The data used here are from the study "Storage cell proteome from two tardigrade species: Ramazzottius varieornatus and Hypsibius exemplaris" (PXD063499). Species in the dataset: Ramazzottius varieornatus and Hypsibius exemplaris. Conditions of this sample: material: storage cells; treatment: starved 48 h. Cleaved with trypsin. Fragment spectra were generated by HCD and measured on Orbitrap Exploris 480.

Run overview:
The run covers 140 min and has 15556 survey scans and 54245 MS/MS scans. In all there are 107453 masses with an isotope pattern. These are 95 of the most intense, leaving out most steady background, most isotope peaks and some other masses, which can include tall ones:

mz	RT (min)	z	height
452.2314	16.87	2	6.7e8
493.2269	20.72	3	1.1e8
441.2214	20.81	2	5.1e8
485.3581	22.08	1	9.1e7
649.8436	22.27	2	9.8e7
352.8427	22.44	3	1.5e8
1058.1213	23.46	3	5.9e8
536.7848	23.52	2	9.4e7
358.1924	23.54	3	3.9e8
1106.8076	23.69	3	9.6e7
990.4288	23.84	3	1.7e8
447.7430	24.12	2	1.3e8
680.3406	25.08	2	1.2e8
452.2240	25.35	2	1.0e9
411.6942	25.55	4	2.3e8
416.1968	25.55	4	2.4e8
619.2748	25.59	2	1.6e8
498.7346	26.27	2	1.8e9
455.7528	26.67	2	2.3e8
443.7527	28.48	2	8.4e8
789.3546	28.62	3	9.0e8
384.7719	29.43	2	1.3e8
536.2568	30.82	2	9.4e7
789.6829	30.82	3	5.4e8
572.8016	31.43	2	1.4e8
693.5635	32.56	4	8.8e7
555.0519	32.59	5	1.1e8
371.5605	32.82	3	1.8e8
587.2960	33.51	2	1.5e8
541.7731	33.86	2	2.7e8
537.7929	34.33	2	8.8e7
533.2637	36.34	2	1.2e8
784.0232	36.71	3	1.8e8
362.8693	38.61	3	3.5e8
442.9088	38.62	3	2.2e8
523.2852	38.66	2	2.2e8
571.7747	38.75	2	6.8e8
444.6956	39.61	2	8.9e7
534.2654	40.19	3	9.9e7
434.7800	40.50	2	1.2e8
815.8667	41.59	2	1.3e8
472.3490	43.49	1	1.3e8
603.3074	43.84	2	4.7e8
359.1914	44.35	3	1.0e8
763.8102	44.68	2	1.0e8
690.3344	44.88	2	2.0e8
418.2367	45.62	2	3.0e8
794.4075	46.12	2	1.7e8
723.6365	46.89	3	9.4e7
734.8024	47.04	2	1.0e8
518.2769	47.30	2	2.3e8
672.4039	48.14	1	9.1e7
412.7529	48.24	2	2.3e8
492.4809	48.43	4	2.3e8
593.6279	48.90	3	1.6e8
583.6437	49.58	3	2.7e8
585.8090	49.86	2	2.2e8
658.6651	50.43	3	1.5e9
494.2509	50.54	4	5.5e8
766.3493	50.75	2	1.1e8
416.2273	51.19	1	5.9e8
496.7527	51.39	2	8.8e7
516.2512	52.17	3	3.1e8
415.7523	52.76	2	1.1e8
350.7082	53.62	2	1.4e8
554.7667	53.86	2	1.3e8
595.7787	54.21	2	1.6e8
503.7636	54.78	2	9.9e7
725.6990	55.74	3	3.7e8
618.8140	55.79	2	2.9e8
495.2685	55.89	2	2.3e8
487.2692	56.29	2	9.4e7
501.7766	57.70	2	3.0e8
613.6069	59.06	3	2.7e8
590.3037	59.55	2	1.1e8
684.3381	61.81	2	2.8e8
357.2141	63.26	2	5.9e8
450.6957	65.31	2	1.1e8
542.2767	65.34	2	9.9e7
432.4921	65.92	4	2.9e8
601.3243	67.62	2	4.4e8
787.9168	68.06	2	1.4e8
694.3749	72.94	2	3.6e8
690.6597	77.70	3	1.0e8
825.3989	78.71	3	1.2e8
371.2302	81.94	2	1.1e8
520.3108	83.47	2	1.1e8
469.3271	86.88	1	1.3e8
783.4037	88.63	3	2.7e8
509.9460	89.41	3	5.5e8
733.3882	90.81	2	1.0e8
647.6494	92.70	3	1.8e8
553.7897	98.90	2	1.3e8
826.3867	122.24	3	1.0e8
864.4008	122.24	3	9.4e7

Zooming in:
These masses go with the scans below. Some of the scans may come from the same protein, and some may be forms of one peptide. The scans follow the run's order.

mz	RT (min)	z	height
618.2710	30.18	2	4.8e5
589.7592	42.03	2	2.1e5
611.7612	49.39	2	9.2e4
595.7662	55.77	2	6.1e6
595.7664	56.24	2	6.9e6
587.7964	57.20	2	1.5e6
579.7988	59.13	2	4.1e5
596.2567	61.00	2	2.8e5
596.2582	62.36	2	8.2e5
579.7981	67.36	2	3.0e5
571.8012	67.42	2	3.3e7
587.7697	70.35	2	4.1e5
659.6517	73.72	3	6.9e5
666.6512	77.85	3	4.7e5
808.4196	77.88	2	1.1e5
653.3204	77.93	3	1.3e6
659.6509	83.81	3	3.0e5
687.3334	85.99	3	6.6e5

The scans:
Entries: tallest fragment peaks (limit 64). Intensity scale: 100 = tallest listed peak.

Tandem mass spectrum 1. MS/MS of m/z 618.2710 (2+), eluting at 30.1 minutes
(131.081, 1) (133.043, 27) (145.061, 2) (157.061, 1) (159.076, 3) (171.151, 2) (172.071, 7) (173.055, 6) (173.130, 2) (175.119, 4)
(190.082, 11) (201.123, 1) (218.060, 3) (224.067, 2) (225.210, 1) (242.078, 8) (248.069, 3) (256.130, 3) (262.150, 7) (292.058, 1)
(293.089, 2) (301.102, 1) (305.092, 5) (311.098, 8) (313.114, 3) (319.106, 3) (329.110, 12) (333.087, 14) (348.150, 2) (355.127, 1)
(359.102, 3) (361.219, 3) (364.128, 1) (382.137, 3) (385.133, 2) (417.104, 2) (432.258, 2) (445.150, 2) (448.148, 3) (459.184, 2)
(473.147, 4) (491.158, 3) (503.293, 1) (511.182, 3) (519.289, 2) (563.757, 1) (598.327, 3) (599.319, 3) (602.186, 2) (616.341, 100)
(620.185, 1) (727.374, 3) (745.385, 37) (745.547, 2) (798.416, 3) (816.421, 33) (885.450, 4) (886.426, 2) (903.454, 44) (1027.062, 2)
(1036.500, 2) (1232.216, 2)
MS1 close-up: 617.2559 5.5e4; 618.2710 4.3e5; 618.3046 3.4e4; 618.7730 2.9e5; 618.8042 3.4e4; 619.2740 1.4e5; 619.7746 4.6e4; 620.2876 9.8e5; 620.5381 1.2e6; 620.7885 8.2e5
Best candidate: DGC(+57.02)SAEPSAVSR - 0.99
Identified fragments: internal-SA-CO = 131.081, imm(C(cam)) = 133.043, a2 = 145.061, internal-SA = 159.076, b2 = 173.055, y1 = 175.119, internal-GC(+57.02) = 218.060, internal-C(+57.02)S = 248.069, internal-PSA = 256.130, y2 = 262.150, a3 = 305.092, internal-C(+57.02)SA = 319.106, b3 = 333.087, y3 = 361.219, y4 = 432.258, internal-C(+57.02)SAE = 448.148, b5-H2O = 473.147, b5 = 491.158, y5 = 519.289, y6-H2O = 598.327, y6-NH3 = 599.319, b6-H2O = 602.186, y6 = 616.341, y7-H2O = 727.374, y7 = 745.385, y8-H2O = 798.416, y8 = 816.421, y9-H2O = 885.450, y9-NH3 = 886.426, y9 = 903.454

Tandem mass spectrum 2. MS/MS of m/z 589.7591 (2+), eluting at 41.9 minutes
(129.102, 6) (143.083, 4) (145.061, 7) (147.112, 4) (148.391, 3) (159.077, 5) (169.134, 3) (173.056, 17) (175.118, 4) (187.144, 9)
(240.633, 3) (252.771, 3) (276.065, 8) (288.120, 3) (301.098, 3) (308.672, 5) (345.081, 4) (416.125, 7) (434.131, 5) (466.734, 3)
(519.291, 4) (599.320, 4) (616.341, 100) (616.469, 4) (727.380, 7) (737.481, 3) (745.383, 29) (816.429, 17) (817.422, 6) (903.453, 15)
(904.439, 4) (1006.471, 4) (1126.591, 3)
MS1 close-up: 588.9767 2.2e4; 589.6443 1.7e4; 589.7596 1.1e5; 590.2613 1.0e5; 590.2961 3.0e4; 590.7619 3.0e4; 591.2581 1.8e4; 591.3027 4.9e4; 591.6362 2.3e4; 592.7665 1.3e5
Against scan 1, this peptide measures about 57.02 Da lighter. Recurring here: scan 1's b2, y1, y5, y6, y7, y8 and y9. Moved by the same mass: scan 1's b3 to 276.065, b5 to 434.131.
Best candidate: DGCSAEPSAVSR - 0.99
Identified fragments: a2 = 145.061, internal-SA = 159.077, b2 = 173.056, y1 = 175.118, b3 = 276.065, internal-SAE = 288.120, y6++ = 308.672, b4-H2O = 345.081, b5-H2O = 416.125, b5 = 434.131, y5 = 519.291, y6-NH3 = 599.320, y6 = 616.341, y7-H2O = 727.380, y7 = 745.383, y8 = 816.429, y9 = 903.453, y10 = 1006.471

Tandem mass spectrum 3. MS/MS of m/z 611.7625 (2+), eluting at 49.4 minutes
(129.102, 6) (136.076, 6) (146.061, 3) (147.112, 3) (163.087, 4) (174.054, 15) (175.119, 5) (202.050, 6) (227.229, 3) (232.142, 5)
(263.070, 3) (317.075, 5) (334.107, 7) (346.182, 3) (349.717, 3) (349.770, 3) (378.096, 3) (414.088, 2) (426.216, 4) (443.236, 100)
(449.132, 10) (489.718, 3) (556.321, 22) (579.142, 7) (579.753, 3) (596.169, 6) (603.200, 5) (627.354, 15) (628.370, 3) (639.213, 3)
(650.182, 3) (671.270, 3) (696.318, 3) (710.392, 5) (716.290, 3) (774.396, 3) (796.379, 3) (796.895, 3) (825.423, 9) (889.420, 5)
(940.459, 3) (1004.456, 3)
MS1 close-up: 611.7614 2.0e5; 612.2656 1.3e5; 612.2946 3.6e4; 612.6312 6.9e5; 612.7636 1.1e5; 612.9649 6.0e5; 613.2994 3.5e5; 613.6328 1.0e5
Best candidate: W(+31.99)DDM(+15.99)ALPNGR - 0.90
Identified fragments: y1 = 175.119, y2 = 232.142, internal-DM(+15.99) = 263.070, b2 = 334.107, y3 = 346.182, internal-DDM(+15.99) = 378.096, y4-NH3 = 426.216, y4 = 443.236, b3 = 449.132, y5 = 556.321, b4 = 596.169, y6 = 627.354, y7-CH4SO = 710.392, b6-CH4SO = 716.290, y7 = 774.396, y8-CH4SO = 825.423, y8 = 889.420, y9 = 1004.456

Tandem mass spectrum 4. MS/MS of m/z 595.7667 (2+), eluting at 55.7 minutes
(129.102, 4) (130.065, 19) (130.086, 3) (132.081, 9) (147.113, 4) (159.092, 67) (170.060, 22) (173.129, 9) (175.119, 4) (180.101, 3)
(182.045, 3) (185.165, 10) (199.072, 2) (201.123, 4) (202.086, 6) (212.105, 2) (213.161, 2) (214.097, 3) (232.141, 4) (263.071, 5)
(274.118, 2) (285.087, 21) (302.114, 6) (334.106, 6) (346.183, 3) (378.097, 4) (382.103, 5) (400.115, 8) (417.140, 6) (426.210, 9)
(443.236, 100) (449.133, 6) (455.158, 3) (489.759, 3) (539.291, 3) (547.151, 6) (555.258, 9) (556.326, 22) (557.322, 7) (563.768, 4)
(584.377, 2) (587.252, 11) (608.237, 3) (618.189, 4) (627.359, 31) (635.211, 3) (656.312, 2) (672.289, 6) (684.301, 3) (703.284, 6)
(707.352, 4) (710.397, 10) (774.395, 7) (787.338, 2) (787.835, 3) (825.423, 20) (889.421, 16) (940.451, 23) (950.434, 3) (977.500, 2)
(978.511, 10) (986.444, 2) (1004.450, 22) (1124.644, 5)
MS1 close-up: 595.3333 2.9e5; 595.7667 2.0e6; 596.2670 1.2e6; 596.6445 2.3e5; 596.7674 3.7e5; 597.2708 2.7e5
Compared with scan 3, this peptide measures about 31.99 Da lighter. The peaks in common include scan 3's y2, y3, y4, y5, y6, y7, y8 and y9. Moved by the same mass: that scan's b2 to 302.114, b3 to 417.140.
Best candidate: WDDM(+15.99)ALPNGR - 0.99
Identified fragments: imm(W) = 159.092, y1 = 175.119, internal-PN = 212.105, y2 = 232.141, internal-DM(+15.99) = 263.071, a2 = 274.118, b2 = 302.114, internal-DM(+15.99)A = 334.106, y3 = 346.183, internal-DDM(+15.99) = 378.097, b3 = 417.140, y4-NH3 = 426.210, y4 = 443.236, internal-DDM(+15.99)A = 449.133, y5-NH3 = 539.291, y5 = 556.326, p-CH4SO++ = 563.768, p-NH3++ = 587.252, y6 = 627.359, b5 = 635.211, b6-CH4SO = 684.301, y7-CH4SO = 710.397, y7 = 774.395, y8-CH4SO = 825.423, y8 = 889.421, y9-CH4SO = 940.451, y9-H2O = 986.444, y9 = 1004.450

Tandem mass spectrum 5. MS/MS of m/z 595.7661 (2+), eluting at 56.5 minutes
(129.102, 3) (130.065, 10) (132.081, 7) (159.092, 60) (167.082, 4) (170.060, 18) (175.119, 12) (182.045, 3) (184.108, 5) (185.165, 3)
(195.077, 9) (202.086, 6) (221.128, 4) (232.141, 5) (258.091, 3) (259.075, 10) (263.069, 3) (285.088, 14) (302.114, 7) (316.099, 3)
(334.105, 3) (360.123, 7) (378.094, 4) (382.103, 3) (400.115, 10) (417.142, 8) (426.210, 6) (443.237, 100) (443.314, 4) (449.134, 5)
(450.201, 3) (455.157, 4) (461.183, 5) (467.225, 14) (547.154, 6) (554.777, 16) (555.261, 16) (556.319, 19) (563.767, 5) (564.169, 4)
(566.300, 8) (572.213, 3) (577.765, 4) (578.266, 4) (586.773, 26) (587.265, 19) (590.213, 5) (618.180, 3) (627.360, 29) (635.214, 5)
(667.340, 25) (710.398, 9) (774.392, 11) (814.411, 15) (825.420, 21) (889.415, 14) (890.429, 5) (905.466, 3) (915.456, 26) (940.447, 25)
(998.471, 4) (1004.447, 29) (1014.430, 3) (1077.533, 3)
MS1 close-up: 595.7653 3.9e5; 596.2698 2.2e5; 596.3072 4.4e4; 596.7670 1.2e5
The same precursor as scan 4. The peaks in common include that scan's y1, y2, y4, y5, y6, y7, y8 and y9.
Best candidate: WDDM(+15.99)ALPNGR - 0.99
Identified fragments: imm(W) = 159.092, y1 = 175.119, y2 = 232.141, internal-DM(+15.99) = 263.069, b2 = 302.114, internal-DM(+15.99)A = 334.105, b3 = 417.142, y4-NH3 = 426.210, y4 = 443.237, internal-DDM(+15.99)A = 449.134, y5 = 556.319, p-CH4SO++ = 563.767, b4 = 564.169, y6 = 627.360, b5 = 635.214, y7-CH4SO = 710.398, y7 = 774.392, y8-CH4SO = 825.420, y8 = 889.415, y9-CH4SO = 940.447, y9 = 1004.447

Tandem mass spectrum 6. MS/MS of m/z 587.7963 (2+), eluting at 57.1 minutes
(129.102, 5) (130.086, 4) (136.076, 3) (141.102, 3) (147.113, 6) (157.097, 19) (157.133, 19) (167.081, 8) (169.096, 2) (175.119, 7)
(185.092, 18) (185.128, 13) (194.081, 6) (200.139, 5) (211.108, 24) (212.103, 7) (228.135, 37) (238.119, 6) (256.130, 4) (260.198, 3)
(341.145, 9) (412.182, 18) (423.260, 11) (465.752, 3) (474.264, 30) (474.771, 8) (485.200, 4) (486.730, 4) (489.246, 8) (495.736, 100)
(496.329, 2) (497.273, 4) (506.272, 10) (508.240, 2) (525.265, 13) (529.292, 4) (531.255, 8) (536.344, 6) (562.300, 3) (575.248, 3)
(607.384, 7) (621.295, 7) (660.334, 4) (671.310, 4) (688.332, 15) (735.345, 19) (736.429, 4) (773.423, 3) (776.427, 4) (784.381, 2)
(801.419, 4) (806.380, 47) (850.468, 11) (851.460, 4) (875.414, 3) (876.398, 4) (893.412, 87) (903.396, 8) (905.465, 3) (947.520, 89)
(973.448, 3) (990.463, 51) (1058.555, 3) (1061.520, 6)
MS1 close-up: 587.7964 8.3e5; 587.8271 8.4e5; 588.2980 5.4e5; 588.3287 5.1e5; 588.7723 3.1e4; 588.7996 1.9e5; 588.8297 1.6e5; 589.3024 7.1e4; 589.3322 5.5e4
Best candidate: IAPSANDW(+31.99)IR - 0.90
Identified fragments: internal-AP-CO = 141.102, internal-PS-CO = 157.097, a2 = 157.133, internal-PS-H2O = 167.081, internal-AP = 169.096, y1 = 175.119, internal-PS = 185.092, b2 = 185.128, internal-APS-H2O = 238.119, internal-APS = 256.130, internal-PSAND = 485.200, y8-H2O++ = 486.730, y3-NH3 = 489.246, y8++ = 495.736, y3 = 506.272, y9++ = 531.255, y4 = 621.295, y5 = 735.345, y6 = 806.380, y7 = 893.412, y8 = 990.463

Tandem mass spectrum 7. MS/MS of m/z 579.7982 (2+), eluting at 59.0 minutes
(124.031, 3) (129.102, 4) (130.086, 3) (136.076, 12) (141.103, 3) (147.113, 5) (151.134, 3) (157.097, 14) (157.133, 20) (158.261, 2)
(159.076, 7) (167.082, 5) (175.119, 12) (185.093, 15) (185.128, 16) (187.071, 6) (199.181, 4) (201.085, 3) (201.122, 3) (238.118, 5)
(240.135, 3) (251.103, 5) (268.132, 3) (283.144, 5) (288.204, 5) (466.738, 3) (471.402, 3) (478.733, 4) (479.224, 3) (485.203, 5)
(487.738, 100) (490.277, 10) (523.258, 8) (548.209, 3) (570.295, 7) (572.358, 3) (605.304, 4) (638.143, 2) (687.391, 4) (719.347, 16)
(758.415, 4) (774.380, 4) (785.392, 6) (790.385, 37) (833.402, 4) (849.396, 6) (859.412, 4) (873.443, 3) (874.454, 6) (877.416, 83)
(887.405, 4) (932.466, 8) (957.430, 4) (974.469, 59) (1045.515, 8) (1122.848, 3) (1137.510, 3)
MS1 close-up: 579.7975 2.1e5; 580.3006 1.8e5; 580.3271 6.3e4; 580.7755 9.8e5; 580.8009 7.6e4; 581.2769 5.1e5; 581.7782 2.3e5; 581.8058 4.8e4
Against scan 6, this peptide measures about 16.00 Da lighter. Shared peaks include that scan's b2 and y1. Shifted by that mass: scan 6's y3 to 490.277, y4 to 605.304, y5 to 719.347, y6 to 790.385, y7 to 877.416.
Best candidate: IAPSANDW(+15.99)IR - 0.90
Identified fragments: internal-PS-CO = 157.097, a2 = 157.133, internal-SA = 159.076, internal-PS-H2O = 167.082, y1 = 175.119, internal-PS = 185.093, b2 = 185.128, y2 = 288.204, y8-H2O++ = 478.733, y8-NH3++ = 479.224, y8++ = 487.738, y3 = 490.277, y9++ = 523.258, y4 = 605.304, y5 = 719.347, y6 = 790.385, y7-H2O = 859.412, y7 = 877.416, y8 = 974.469, y9 = 1045.515

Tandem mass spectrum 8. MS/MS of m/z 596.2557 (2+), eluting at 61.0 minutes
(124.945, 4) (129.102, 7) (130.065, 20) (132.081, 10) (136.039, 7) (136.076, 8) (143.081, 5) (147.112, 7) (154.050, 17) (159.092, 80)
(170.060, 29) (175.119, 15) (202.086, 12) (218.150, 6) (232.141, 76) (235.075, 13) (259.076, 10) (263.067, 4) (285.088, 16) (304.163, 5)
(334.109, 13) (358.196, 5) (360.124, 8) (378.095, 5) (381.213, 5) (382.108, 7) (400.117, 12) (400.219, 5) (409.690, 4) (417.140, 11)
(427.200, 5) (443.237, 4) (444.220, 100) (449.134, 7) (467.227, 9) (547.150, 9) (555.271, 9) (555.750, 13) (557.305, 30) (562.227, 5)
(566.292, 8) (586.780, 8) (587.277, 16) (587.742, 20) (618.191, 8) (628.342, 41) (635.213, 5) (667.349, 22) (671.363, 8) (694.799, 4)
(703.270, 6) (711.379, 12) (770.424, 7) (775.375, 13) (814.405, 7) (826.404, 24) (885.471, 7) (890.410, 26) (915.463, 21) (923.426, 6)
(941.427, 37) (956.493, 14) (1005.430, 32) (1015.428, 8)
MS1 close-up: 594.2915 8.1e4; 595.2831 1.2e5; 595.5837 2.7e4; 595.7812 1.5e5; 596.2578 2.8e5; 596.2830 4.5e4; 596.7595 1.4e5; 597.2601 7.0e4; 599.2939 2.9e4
Relative to scan 4, the neutral mass is about 0.98 Da heavier. The peaks in common include scan 4's b3, b5, y1 and y2. Shifted by that mass: that scan's y4 to 444.220, y5 to 557.305, y6 to 628.342, y7 to 775.375, y8 to 890.410.
Best candidate: WDDM(+15.99)ALPN(+0.98)GR - 0.90
Identified fragments: imm(W) = 159.092, y1 = 175.119, y2 = 232.141, internal-DM(+15.99)-CO = 235.075, internal-DM(+15.99) = 263.067, internal-DM(+15.99)A = 334.109, internal-DDM(+15.99) = 378.095, b3 = 417.140, y4 = 444.220, internal-DDM(+15.99)A = 449.134, y5 = 557.305, p-NH3++ = 587.742, y6 = 628.342, b5 = 635.213, y7-CH4SO = 711.379, y7 = 775.375, y8-CH4SO = 826.404, y8 = 890.410, y9-CH4SO = 941.427, y9 = 1005.430

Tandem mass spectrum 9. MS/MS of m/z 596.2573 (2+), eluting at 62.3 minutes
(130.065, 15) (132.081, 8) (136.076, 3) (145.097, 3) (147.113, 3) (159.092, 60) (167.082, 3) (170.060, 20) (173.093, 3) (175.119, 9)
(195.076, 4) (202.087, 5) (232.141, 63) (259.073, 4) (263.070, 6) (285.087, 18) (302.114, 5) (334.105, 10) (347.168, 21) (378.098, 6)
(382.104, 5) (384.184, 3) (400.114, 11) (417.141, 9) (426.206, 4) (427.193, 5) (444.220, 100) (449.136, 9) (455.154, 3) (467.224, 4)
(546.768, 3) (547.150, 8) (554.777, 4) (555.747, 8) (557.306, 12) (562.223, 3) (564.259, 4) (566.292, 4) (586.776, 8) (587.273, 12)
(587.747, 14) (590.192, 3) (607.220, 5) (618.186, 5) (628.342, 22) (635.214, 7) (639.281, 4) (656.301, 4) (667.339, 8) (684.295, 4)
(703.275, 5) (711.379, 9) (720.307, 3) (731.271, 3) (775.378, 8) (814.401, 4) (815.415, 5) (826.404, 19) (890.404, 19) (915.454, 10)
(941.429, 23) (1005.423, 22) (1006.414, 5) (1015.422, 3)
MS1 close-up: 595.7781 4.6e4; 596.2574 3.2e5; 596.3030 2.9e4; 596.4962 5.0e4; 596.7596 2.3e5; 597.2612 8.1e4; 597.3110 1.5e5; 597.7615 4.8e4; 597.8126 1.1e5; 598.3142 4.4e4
The same precursor as scan 8. Shared peaks include scan 8's y1, y2, y4, y5, y6, y7, y8 and y9.
Best candidate: WDDM(+15.99)ALPN(+0.98)GR - 0.99
Identified fragments: imm(W) = 159.092, y1 = 175.119, y2 = 232.141, internal-DM(+15.99) = 263.070, b2 = 302.114, internal-DM(+15.99)A = 334.105, y3 = 347.168, internal-DDM(+15.99) = 378.098, b3 = 417.141, y4-NH3 = 427.193, y4 = 444.220, internal-DDM(+15.99)A = 449.136, y5 = 557.306, p-CH4SO++ = 564.259, p-NH3++ = 587.747, a5 = 607.220, y6 = 628.342, b5 = 635.214, b6-CH4SO = 684.295, y7-CH4SO = 711.379, y7 = 775.378, y8-CH4SO = 826.404, y8 = 890.404, y9-CH4SO = 941.429, y9 = 1005.423

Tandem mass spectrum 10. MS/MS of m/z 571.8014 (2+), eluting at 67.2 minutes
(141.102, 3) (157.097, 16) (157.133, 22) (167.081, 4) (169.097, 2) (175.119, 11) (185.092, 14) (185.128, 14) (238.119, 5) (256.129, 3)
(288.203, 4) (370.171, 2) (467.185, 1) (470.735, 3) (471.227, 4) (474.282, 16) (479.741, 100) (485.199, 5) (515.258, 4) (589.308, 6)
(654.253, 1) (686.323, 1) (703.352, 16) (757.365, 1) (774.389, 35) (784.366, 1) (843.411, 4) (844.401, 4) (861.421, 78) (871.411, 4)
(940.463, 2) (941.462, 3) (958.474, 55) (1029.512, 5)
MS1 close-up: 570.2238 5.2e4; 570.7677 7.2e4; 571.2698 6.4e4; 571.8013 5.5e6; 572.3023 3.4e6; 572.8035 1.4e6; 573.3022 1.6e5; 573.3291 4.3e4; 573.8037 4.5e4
Compared with scan 7, this peptide measures about 15.99 Da lighter. Shared peaks include scan 7's b2, y1 and y2. Moved by the same mass: scan 7's y3 to 474.282, y4 to 589.308, y5 to 703.352, y6 to 774.389, y7 to 861.421.
Best candidate: IAPSANDWIR - 0.99
Identified fragments: internal-AP-CO = 141.102, internal-PS-CO = 157.097, a2 = 157.133, internal-PS-H2O = 167.081, internal-AP = 169.097, y1 = 175.119, internal-PS = 185.092, b2 = 185.128, internal-APS-H2O = 238.119, internal-APS = 256.129, y2 = 288.203, internal-PSAN = 370.171, y8-H2O++ = 470.735, y8-NH3++ = 471.227, y3 = 474.282, y8++ = 479.741, internal-PSAND = 485.199, y9++ = 515.258, y4 = 589.308, y5-NH3 = 686.323, y5 = 703.352, y6-NH3 = 757.365, y6 = 774.389, y7-H2O = 843.411, y7-NH3 = 844.401, y7 = 861.421, y8-H2O = 940.463, y8 = 958.474, y9 = 1029.512

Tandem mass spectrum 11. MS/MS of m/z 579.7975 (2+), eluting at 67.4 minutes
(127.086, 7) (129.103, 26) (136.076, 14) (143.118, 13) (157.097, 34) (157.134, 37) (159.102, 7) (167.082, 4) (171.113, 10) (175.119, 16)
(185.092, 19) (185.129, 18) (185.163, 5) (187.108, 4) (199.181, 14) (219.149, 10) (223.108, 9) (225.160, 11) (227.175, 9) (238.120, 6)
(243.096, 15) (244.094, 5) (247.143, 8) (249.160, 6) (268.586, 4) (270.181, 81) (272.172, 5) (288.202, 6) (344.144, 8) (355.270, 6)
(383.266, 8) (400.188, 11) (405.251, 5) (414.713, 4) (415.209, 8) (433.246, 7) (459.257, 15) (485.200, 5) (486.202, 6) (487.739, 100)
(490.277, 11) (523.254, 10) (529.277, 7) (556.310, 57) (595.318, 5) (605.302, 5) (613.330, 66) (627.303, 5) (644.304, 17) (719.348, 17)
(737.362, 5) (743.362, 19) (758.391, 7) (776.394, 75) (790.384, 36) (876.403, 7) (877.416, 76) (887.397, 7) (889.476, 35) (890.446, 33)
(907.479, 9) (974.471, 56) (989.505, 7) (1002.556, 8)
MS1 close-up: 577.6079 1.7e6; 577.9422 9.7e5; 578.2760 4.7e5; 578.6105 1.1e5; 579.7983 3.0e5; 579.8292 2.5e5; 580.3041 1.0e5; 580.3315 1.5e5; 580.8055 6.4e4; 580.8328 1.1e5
The same precursor as scan 7, but 8 min later. The peaks in common include that scan's y3, y4, y5, y6, y7, y8, y8++ and y9++.
Best candidate: IAPSANDW(+15.99)IR - 0.90
Identified fragments: a2 = 157.134, y1 = 175.119, b2 = 185.129, y2 = 288.202, internal-PSAND = 485.200, y8++ = 487.739, y3 = 490.277, y9++ = 523.254, y4 = 605.302, y5 = 719.348, y6 = 790.384, y7 = 877.416, y8 = 974.471

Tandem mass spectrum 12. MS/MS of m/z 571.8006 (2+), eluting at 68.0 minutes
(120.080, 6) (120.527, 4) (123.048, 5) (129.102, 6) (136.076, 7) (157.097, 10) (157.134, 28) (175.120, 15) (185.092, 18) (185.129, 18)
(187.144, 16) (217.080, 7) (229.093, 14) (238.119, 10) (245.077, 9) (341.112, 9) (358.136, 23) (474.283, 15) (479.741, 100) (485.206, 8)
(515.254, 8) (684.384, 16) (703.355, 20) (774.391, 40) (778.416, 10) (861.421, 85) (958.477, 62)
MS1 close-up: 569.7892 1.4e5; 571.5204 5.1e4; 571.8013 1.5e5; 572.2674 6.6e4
The same precursor as scan 10. The peaks in common include scan 10's y1, y3, y5, y6, y7, y8, y8++ and y9++.
Best candidate: IAPSANDWIR - 0.99
Identified fragments: internal-PS-CO = 157.097, a2 = 157.134, y1 = 175.120, internal-PS = 185.092, b2 = 185.129, y3 = 474.283, y8++ = 479.741, y9++ = 515.254, y5 = 703.355, y6 = 774.391, y7 = 861.421, y8 = 958.477

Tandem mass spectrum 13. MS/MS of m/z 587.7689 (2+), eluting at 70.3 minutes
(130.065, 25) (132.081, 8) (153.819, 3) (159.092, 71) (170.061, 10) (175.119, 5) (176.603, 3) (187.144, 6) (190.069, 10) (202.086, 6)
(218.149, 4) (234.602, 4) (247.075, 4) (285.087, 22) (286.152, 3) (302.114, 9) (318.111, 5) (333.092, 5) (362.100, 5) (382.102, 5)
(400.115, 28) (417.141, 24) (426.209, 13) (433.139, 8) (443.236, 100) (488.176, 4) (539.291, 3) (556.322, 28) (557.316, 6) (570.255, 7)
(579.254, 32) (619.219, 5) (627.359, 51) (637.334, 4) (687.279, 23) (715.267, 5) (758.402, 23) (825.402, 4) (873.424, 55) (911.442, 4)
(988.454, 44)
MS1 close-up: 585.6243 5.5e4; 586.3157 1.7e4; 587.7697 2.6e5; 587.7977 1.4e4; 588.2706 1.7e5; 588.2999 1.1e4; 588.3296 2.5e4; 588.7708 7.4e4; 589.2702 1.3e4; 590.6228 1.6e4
Against scan 5, this peptide measures about 15.99 Da lighter. Shared peaks include scan 5's b2, b3, y1, y4, y5 and y6. Shifted by that mass: scan 5's b5 to 619.219, y7 to 758.402, y8 to 873.424, y9 to 988.454.
Best candidate: WDDMALPNGR - 0.99
Identified fragments: imm(W) = 159.092, y1 = 175.119, internal-DM = 247.075, b2 = 302.114, internal-DMA = 318.111, internal-DDM = 362.100, b3 = 417.141, y4-NH3 = 426.209, internal-DDMA = 433.139, y4 = 443.236, y5-NH3 = 539.291, y5 = 556.322, p-NH3++ = 579.254, b5 = 619.219, y6 = 627.359, y7 = 758.402, y8 = 873.424, y9 = 988.454

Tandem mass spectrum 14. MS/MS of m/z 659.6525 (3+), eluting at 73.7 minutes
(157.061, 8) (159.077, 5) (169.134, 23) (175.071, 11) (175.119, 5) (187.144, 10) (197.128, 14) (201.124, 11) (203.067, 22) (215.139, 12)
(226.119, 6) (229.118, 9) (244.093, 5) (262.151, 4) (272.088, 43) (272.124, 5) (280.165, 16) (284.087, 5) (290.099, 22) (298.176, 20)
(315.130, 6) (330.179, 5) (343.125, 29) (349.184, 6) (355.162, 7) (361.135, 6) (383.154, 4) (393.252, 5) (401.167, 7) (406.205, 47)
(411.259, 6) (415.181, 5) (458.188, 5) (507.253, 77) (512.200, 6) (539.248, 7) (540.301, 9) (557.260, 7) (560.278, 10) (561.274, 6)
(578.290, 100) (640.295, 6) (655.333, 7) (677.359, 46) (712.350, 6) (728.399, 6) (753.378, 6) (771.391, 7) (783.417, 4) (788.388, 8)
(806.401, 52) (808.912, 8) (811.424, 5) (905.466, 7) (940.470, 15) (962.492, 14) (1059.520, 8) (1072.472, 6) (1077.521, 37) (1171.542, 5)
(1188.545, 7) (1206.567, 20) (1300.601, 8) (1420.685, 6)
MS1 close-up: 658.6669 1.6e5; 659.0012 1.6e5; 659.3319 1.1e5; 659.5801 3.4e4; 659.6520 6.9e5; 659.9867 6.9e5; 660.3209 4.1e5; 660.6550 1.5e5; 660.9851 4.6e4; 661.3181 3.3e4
Best candidate: SDSAPVTLEN(+0.98)GVEVATGSSR - 0.99
Identified fragments: internal-SA = 159.077, internal-PV-CO = 169.134, a2 = 175.071, y1 = 175.119, internal-TL-CO = 187.144, internal-PV = 197.128, internal-VT = 201.124, b2 = 203.067, internal-TL = 215.139, internal-VE = 229.118, y2 = 262.151, b3-H2O = 272.088, internal-N(+0.98)GV = 272.124, internal-PVT-H2O = 280.165, b3 = 290.099, internal-PVT = 298.176, y7-H2O++ = 330.179, b4-H2O = 343.125, y3 = 349.184, b4 = 361.135, internal-EN(+0.98)GV = 401.167, y4 = 406.205, internal-PVTL = 411.259, internal-LEN(+0.98)G = 415.181, b5 = 458.188, y5 = 507.253, b6-H2O = 539.248, internal-PVTLE = 540.301, b6 = 557.260, y6-H2O = 560.278, y6 = 578.290, b7-H2O = 640.295, internal-PVTLEN(+0.98) = 655.333, y7 = 677.359, b8-H2O = 753.378, b8 = 771.391, y8-H2O = 788.388, y8 = 806.401, y16++ = 808.912, y9 = 905.466, y10 = 962.492, b11 = 1072.472, y11 = 1077.521, b12 = 1171.542, y12-H2O = 1188.545, y12 = 1206.567, b13 = 1300.601, y14 = 1420.685

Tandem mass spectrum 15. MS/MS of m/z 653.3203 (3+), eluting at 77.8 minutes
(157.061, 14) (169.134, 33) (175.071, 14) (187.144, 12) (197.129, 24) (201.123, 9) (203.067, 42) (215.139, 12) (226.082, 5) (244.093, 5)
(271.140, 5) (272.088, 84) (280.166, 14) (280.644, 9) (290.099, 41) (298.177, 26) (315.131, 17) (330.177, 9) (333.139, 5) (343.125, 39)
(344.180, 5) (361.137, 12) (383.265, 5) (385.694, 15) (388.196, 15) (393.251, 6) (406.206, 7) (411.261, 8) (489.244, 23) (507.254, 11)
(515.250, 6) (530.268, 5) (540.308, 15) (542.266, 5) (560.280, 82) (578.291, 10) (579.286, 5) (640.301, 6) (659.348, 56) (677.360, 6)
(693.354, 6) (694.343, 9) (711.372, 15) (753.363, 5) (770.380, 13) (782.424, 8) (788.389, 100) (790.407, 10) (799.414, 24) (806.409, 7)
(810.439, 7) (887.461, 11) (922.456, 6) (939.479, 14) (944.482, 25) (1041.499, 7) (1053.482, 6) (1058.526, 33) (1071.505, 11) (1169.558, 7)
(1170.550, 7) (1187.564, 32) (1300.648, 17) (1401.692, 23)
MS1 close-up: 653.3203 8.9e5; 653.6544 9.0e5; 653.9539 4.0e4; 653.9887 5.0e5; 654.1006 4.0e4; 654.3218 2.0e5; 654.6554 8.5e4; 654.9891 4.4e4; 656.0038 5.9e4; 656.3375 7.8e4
Best candidate: no reliable match

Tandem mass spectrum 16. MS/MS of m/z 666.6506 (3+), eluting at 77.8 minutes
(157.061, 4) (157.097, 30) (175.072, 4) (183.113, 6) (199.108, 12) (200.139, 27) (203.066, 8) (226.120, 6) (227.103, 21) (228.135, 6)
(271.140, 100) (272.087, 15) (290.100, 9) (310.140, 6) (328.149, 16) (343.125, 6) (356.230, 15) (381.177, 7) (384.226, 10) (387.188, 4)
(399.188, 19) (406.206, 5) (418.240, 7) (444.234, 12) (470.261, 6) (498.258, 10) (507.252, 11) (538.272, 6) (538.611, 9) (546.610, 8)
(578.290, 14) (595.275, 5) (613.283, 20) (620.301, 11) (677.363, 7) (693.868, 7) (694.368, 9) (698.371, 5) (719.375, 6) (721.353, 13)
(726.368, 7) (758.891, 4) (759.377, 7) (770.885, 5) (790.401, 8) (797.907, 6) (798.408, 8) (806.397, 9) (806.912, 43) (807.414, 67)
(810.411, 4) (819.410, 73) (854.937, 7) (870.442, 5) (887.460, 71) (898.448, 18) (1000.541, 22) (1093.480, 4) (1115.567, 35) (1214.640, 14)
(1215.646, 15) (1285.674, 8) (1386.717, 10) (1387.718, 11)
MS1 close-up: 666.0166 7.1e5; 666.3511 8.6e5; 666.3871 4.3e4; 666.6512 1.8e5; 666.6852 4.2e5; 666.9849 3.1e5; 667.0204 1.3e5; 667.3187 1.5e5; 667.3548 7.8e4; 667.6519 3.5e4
Compared with scan 14, the neutral mass is about 20.99 Da heavier. Recurring here: that scan's b2, b3, y4, y5, y6, y7 and y8. Shifted by that mass, divided by the ion's charge: that scan's b11 to 1093.480, y16++ to 819.410.
Best candidate: SDSAPVTLENGVEVATGSSR with a sodium ion in place of a proton (+21.982 Da); the site is not settled - 0.90
Identified fragments: a2 = 175.072, b2 = 203.066, internal-NGV = 271.140, b3-H2O = 272.087, b3 = 290.100, b4-H2O = 343.125, y4 = 406.206, y9-H2O++ = 444.234, y5 = 507.252, y6 = 578.290, y7 = 677.363, y14++ = 721.353, y15++ = 770.885, y8 = 806.397, y16-H2O++ = 810.411, y16++ = 819.410, y17++ = 854.937, y9-H2O = 887.460, y18++ = 898.448, b11 = 1093.480

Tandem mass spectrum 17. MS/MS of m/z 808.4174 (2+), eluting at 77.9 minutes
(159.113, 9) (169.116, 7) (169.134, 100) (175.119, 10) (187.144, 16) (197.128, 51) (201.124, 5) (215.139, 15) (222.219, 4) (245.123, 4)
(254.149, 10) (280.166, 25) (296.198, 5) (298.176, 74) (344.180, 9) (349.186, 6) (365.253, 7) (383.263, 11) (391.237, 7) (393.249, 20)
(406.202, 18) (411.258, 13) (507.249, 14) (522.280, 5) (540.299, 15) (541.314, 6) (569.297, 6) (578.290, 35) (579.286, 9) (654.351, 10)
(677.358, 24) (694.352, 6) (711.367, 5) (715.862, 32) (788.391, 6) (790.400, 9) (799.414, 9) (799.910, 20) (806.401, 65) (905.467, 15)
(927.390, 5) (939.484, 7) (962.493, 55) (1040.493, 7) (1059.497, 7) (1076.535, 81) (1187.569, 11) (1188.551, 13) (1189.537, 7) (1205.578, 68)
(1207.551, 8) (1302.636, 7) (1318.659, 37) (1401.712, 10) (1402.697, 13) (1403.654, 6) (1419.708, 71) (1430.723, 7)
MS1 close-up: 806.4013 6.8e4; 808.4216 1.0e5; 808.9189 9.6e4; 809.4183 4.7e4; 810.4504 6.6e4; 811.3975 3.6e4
Compared with scan 14, the neutral mass is about 361.12 Da lighter. Shared peaks include that scan's y3, y4, y5, y6, y7, y8, y9 and y10. Moved by the same mass: scan 14's b11 to 711.367 (b7 here), b13 to 939.484 (b9 here).
Best candidate: PVTLENGVEVATGSSR - 0.99
Identified fragments: a2 = 169.134, y1 = 175.119, internal-TL-CO = 187.144, b2 = 197.128, internal-VT = 201.124, internal-TL = 215.139, y2-NH3 = 245.123, b3-H2O = 280.166, b3 = 298.176, internal-TLE = 344.180, y3 = 349.186, a4 = 383.263, b4-H2O = 393.249, y4 = 406.202, b4 = 411.258, y5 = 507.249, b5 = 540.299, y6 = 578.290, b6 = 654.351, y7 = 677.358, b7 = 711.367, y8-H2O = 788.391, p-H2O++ = 799.414, p-NH3++ = 799.910, y8 = 806.401, y9 = 905.467, b9 = 939.484, y10 = 962.493, y11-NH3 = 1059.497, y11 = 1076.535, y12-H2O = 1187.569, y12-NH3 = 1188.551, y12 = 1205.578, y13 = 1318.659, y14-H2O = 1401.712, y14 = 1419.708

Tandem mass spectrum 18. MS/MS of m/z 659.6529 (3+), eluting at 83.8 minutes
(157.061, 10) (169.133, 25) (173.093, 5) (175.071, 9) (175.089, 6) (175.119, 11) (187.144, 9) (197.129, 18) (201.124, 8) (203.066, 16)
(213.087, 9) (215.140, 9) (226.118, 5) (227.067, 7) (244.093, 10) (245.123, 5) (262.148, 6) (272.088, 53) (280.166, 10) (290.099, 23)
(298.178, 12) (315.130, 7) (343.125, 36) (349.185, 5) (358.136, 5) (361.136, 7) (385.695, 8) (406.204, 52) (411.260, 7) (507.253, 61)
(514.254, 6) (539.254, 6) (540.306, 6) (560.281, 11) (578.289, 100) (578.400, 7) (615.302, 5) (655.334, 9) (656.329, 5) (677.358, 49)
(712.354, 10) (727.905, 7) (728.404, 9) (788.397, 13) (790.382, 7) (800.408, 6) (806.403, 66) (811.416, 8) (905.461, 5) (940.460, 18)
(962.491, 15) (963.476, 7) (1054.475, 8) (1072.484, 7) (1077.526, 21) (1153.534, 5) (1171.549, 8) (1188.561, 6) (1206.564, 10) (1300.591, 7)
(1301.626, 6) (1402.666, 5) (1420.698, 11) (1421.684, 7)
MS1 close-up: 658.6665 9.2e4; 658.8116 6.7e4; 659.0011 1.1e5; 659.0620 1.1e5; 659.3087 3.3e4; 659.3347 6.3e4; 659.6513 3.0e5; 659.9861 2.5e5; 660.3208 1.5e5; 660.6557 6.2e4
Same precursor as scan 14, but 10 min later. Shared peaks include scan 14's y6, y7, y8, y9, y10, y11, y12 and y14.
Best candidate: SDSAPVTLEN(+0.98)GVEVATGSSR - 0.98
Identified fragments: internal-PV-CO = 169.133, internal-AT = 173.093, a2 = 175.071, y1 = 175.119, internal-TL-CO = 187.144, internal-PV = 197.129, internal-VT = 201.124, b2 = 203.066, internal-TL = 215.140, y2-NH3 = 245.123, y2 = 262.148, b3-H2O = 272.088, internal-PVT-H2O = 280.166, b3 = 290.099, internal-PVT = 298.178, b4-H2O = 343.125, y3 = 349.185, b4 = 361.136, y4 = 406.204, internal-PVTL = 411.260, y5 = 507.253, internal-PVTLE = 540.306, y6-H2O = 560.281, y6 = 578.289, internal-PVTLEN(+0.98) = 655.334, y7 = 677.358, y8-H2O = 788.397, y16-NH3++ = 800.408, y8 = 806.403, y9 = 905.461, y10 = 962.491, b11-H2O = 1054.475, b11 = 1072.484, y11 = 1077.526, b12-H2O = 1153.534, b12 = 1171.549, y12-H2O = 1188.561, y12 = 1206.564, b13 = 1300.591, y13-H2O = 1301.626, y14-H2O = 1402.666, y14 = 1420.698

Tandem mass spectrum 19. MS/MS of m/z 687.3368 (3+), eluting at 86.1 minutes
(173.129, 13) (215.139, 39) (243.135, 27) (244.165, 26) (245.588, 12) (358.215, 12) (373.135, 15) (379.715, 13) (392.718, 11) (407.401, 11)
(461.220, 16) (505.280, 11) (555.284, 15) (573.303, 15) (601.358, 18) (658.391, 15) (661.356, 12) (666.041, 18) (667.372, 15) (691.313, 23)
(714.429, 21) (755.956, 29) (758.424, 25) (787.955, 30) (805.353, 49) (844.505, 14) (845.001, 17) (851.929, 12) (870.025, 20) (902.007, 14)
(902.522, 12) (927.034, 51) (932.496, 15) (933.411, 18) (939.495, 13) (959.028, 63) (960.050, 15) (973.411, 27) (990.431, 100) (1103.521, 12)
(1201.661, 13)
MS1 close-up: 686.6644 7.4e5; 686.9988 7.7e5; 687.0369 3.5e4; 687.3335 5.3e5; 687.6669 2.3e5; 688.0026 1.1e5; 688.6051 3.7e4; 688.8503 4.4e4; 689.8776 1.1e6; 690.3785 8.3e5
Best candidate: LETATGPLSSLGQNTECNPK - 0.90
Identified fragments: a2 = 215.139, b2 = 243.135, y2 = 244.165, y3 = 358.215, y4 = 461.220, b6-H2O = 555.284, y6 = 691.313, y7 = 805.353, y8 = 933.411, b10-H2O = 939.495, y9-NH3 = 973.411, y9 = 990.431, y10 = 1103.521

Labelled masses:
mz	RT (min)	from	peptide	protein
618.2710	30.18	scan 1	DGC(+57.02)SAEPSAVSR	Vitellogenin (A0A1D1UN12)
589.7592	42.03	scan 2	DGCSAEPSAVSR	Vitellogenin (A0A1D1UN12)
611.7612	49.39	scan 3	W(+31.99)DDM(+15.99)ALPNGR	Vitellogenin (A0A1D1UN12)
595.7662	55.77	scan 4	WDDM(+15.99)ALPNGR	Vitellogenin (A0A1D1UN12)
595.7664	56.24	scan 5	WDDM(+15.99)ALPNGR	Vitellogenin (A0A1D1UN12)
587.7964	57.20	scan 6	IAPSANDW(+31.99)IR	Vitellogenin (A0A1D1UN12)
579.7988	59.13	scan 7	IAPSANDW(+15.99)IR	Vitellogenin (A0A1D1UN12)
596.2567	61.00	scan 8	WDDM(+15.99)ALPN(+0.98)GR	Vitellogenin (A0A1D1UN12)
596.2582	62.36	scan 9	WDDM(+15.99)ALPN(+0.98)GR	Vitellogenin (A0A1D1UN12)
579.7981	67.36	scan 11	IAPSANDW(+15.99)IR	Vitellogenin (A0A1D1UN12)
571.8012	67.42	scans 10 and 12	IAPSANDWIR	Vitellogenin (A0A1D1UN12)
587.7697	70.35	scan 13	WDDMALPNGR	Vitellogenin (A0A1D1UN12)
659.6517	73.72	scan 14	SDSAPVTLEN(+0.98)GVEVATGSSR	Vitellogenin (A0A1D1UN12)
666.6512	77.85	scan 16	SDSAPVTLENGVEVATGSSR + a sodium ion in place of a proton (+21.982 Da) (site open)	Vitellogenin (A0A1D1UN12)
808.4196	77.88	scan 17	PVTLENGVEVATGSSR	Vitellogenin (A0A1D1UN12)
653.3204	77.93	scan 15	no label	-
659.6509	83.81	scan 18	SDSAPVTLEN(+0.98)GVEVATGSSR	Vitellogenin (A0A1D1UN12)
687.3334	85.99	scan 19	LETATGPLSSLGQNTECNPK	Vitellogenin (A0A1D1UN12)

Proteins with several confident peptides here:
- Scans 1, 2, 3, 4, 5, 6, 7, 8, 9, 10, 11, 12, 13, 14, 16, 17, 18 and 19: 6 peptides of Vitellogenin (RvY_01318-1, A0A1D1UN12). These scans cover residues 1631-1650, 1700-1719 and 1726-1757 of its 1860 residues.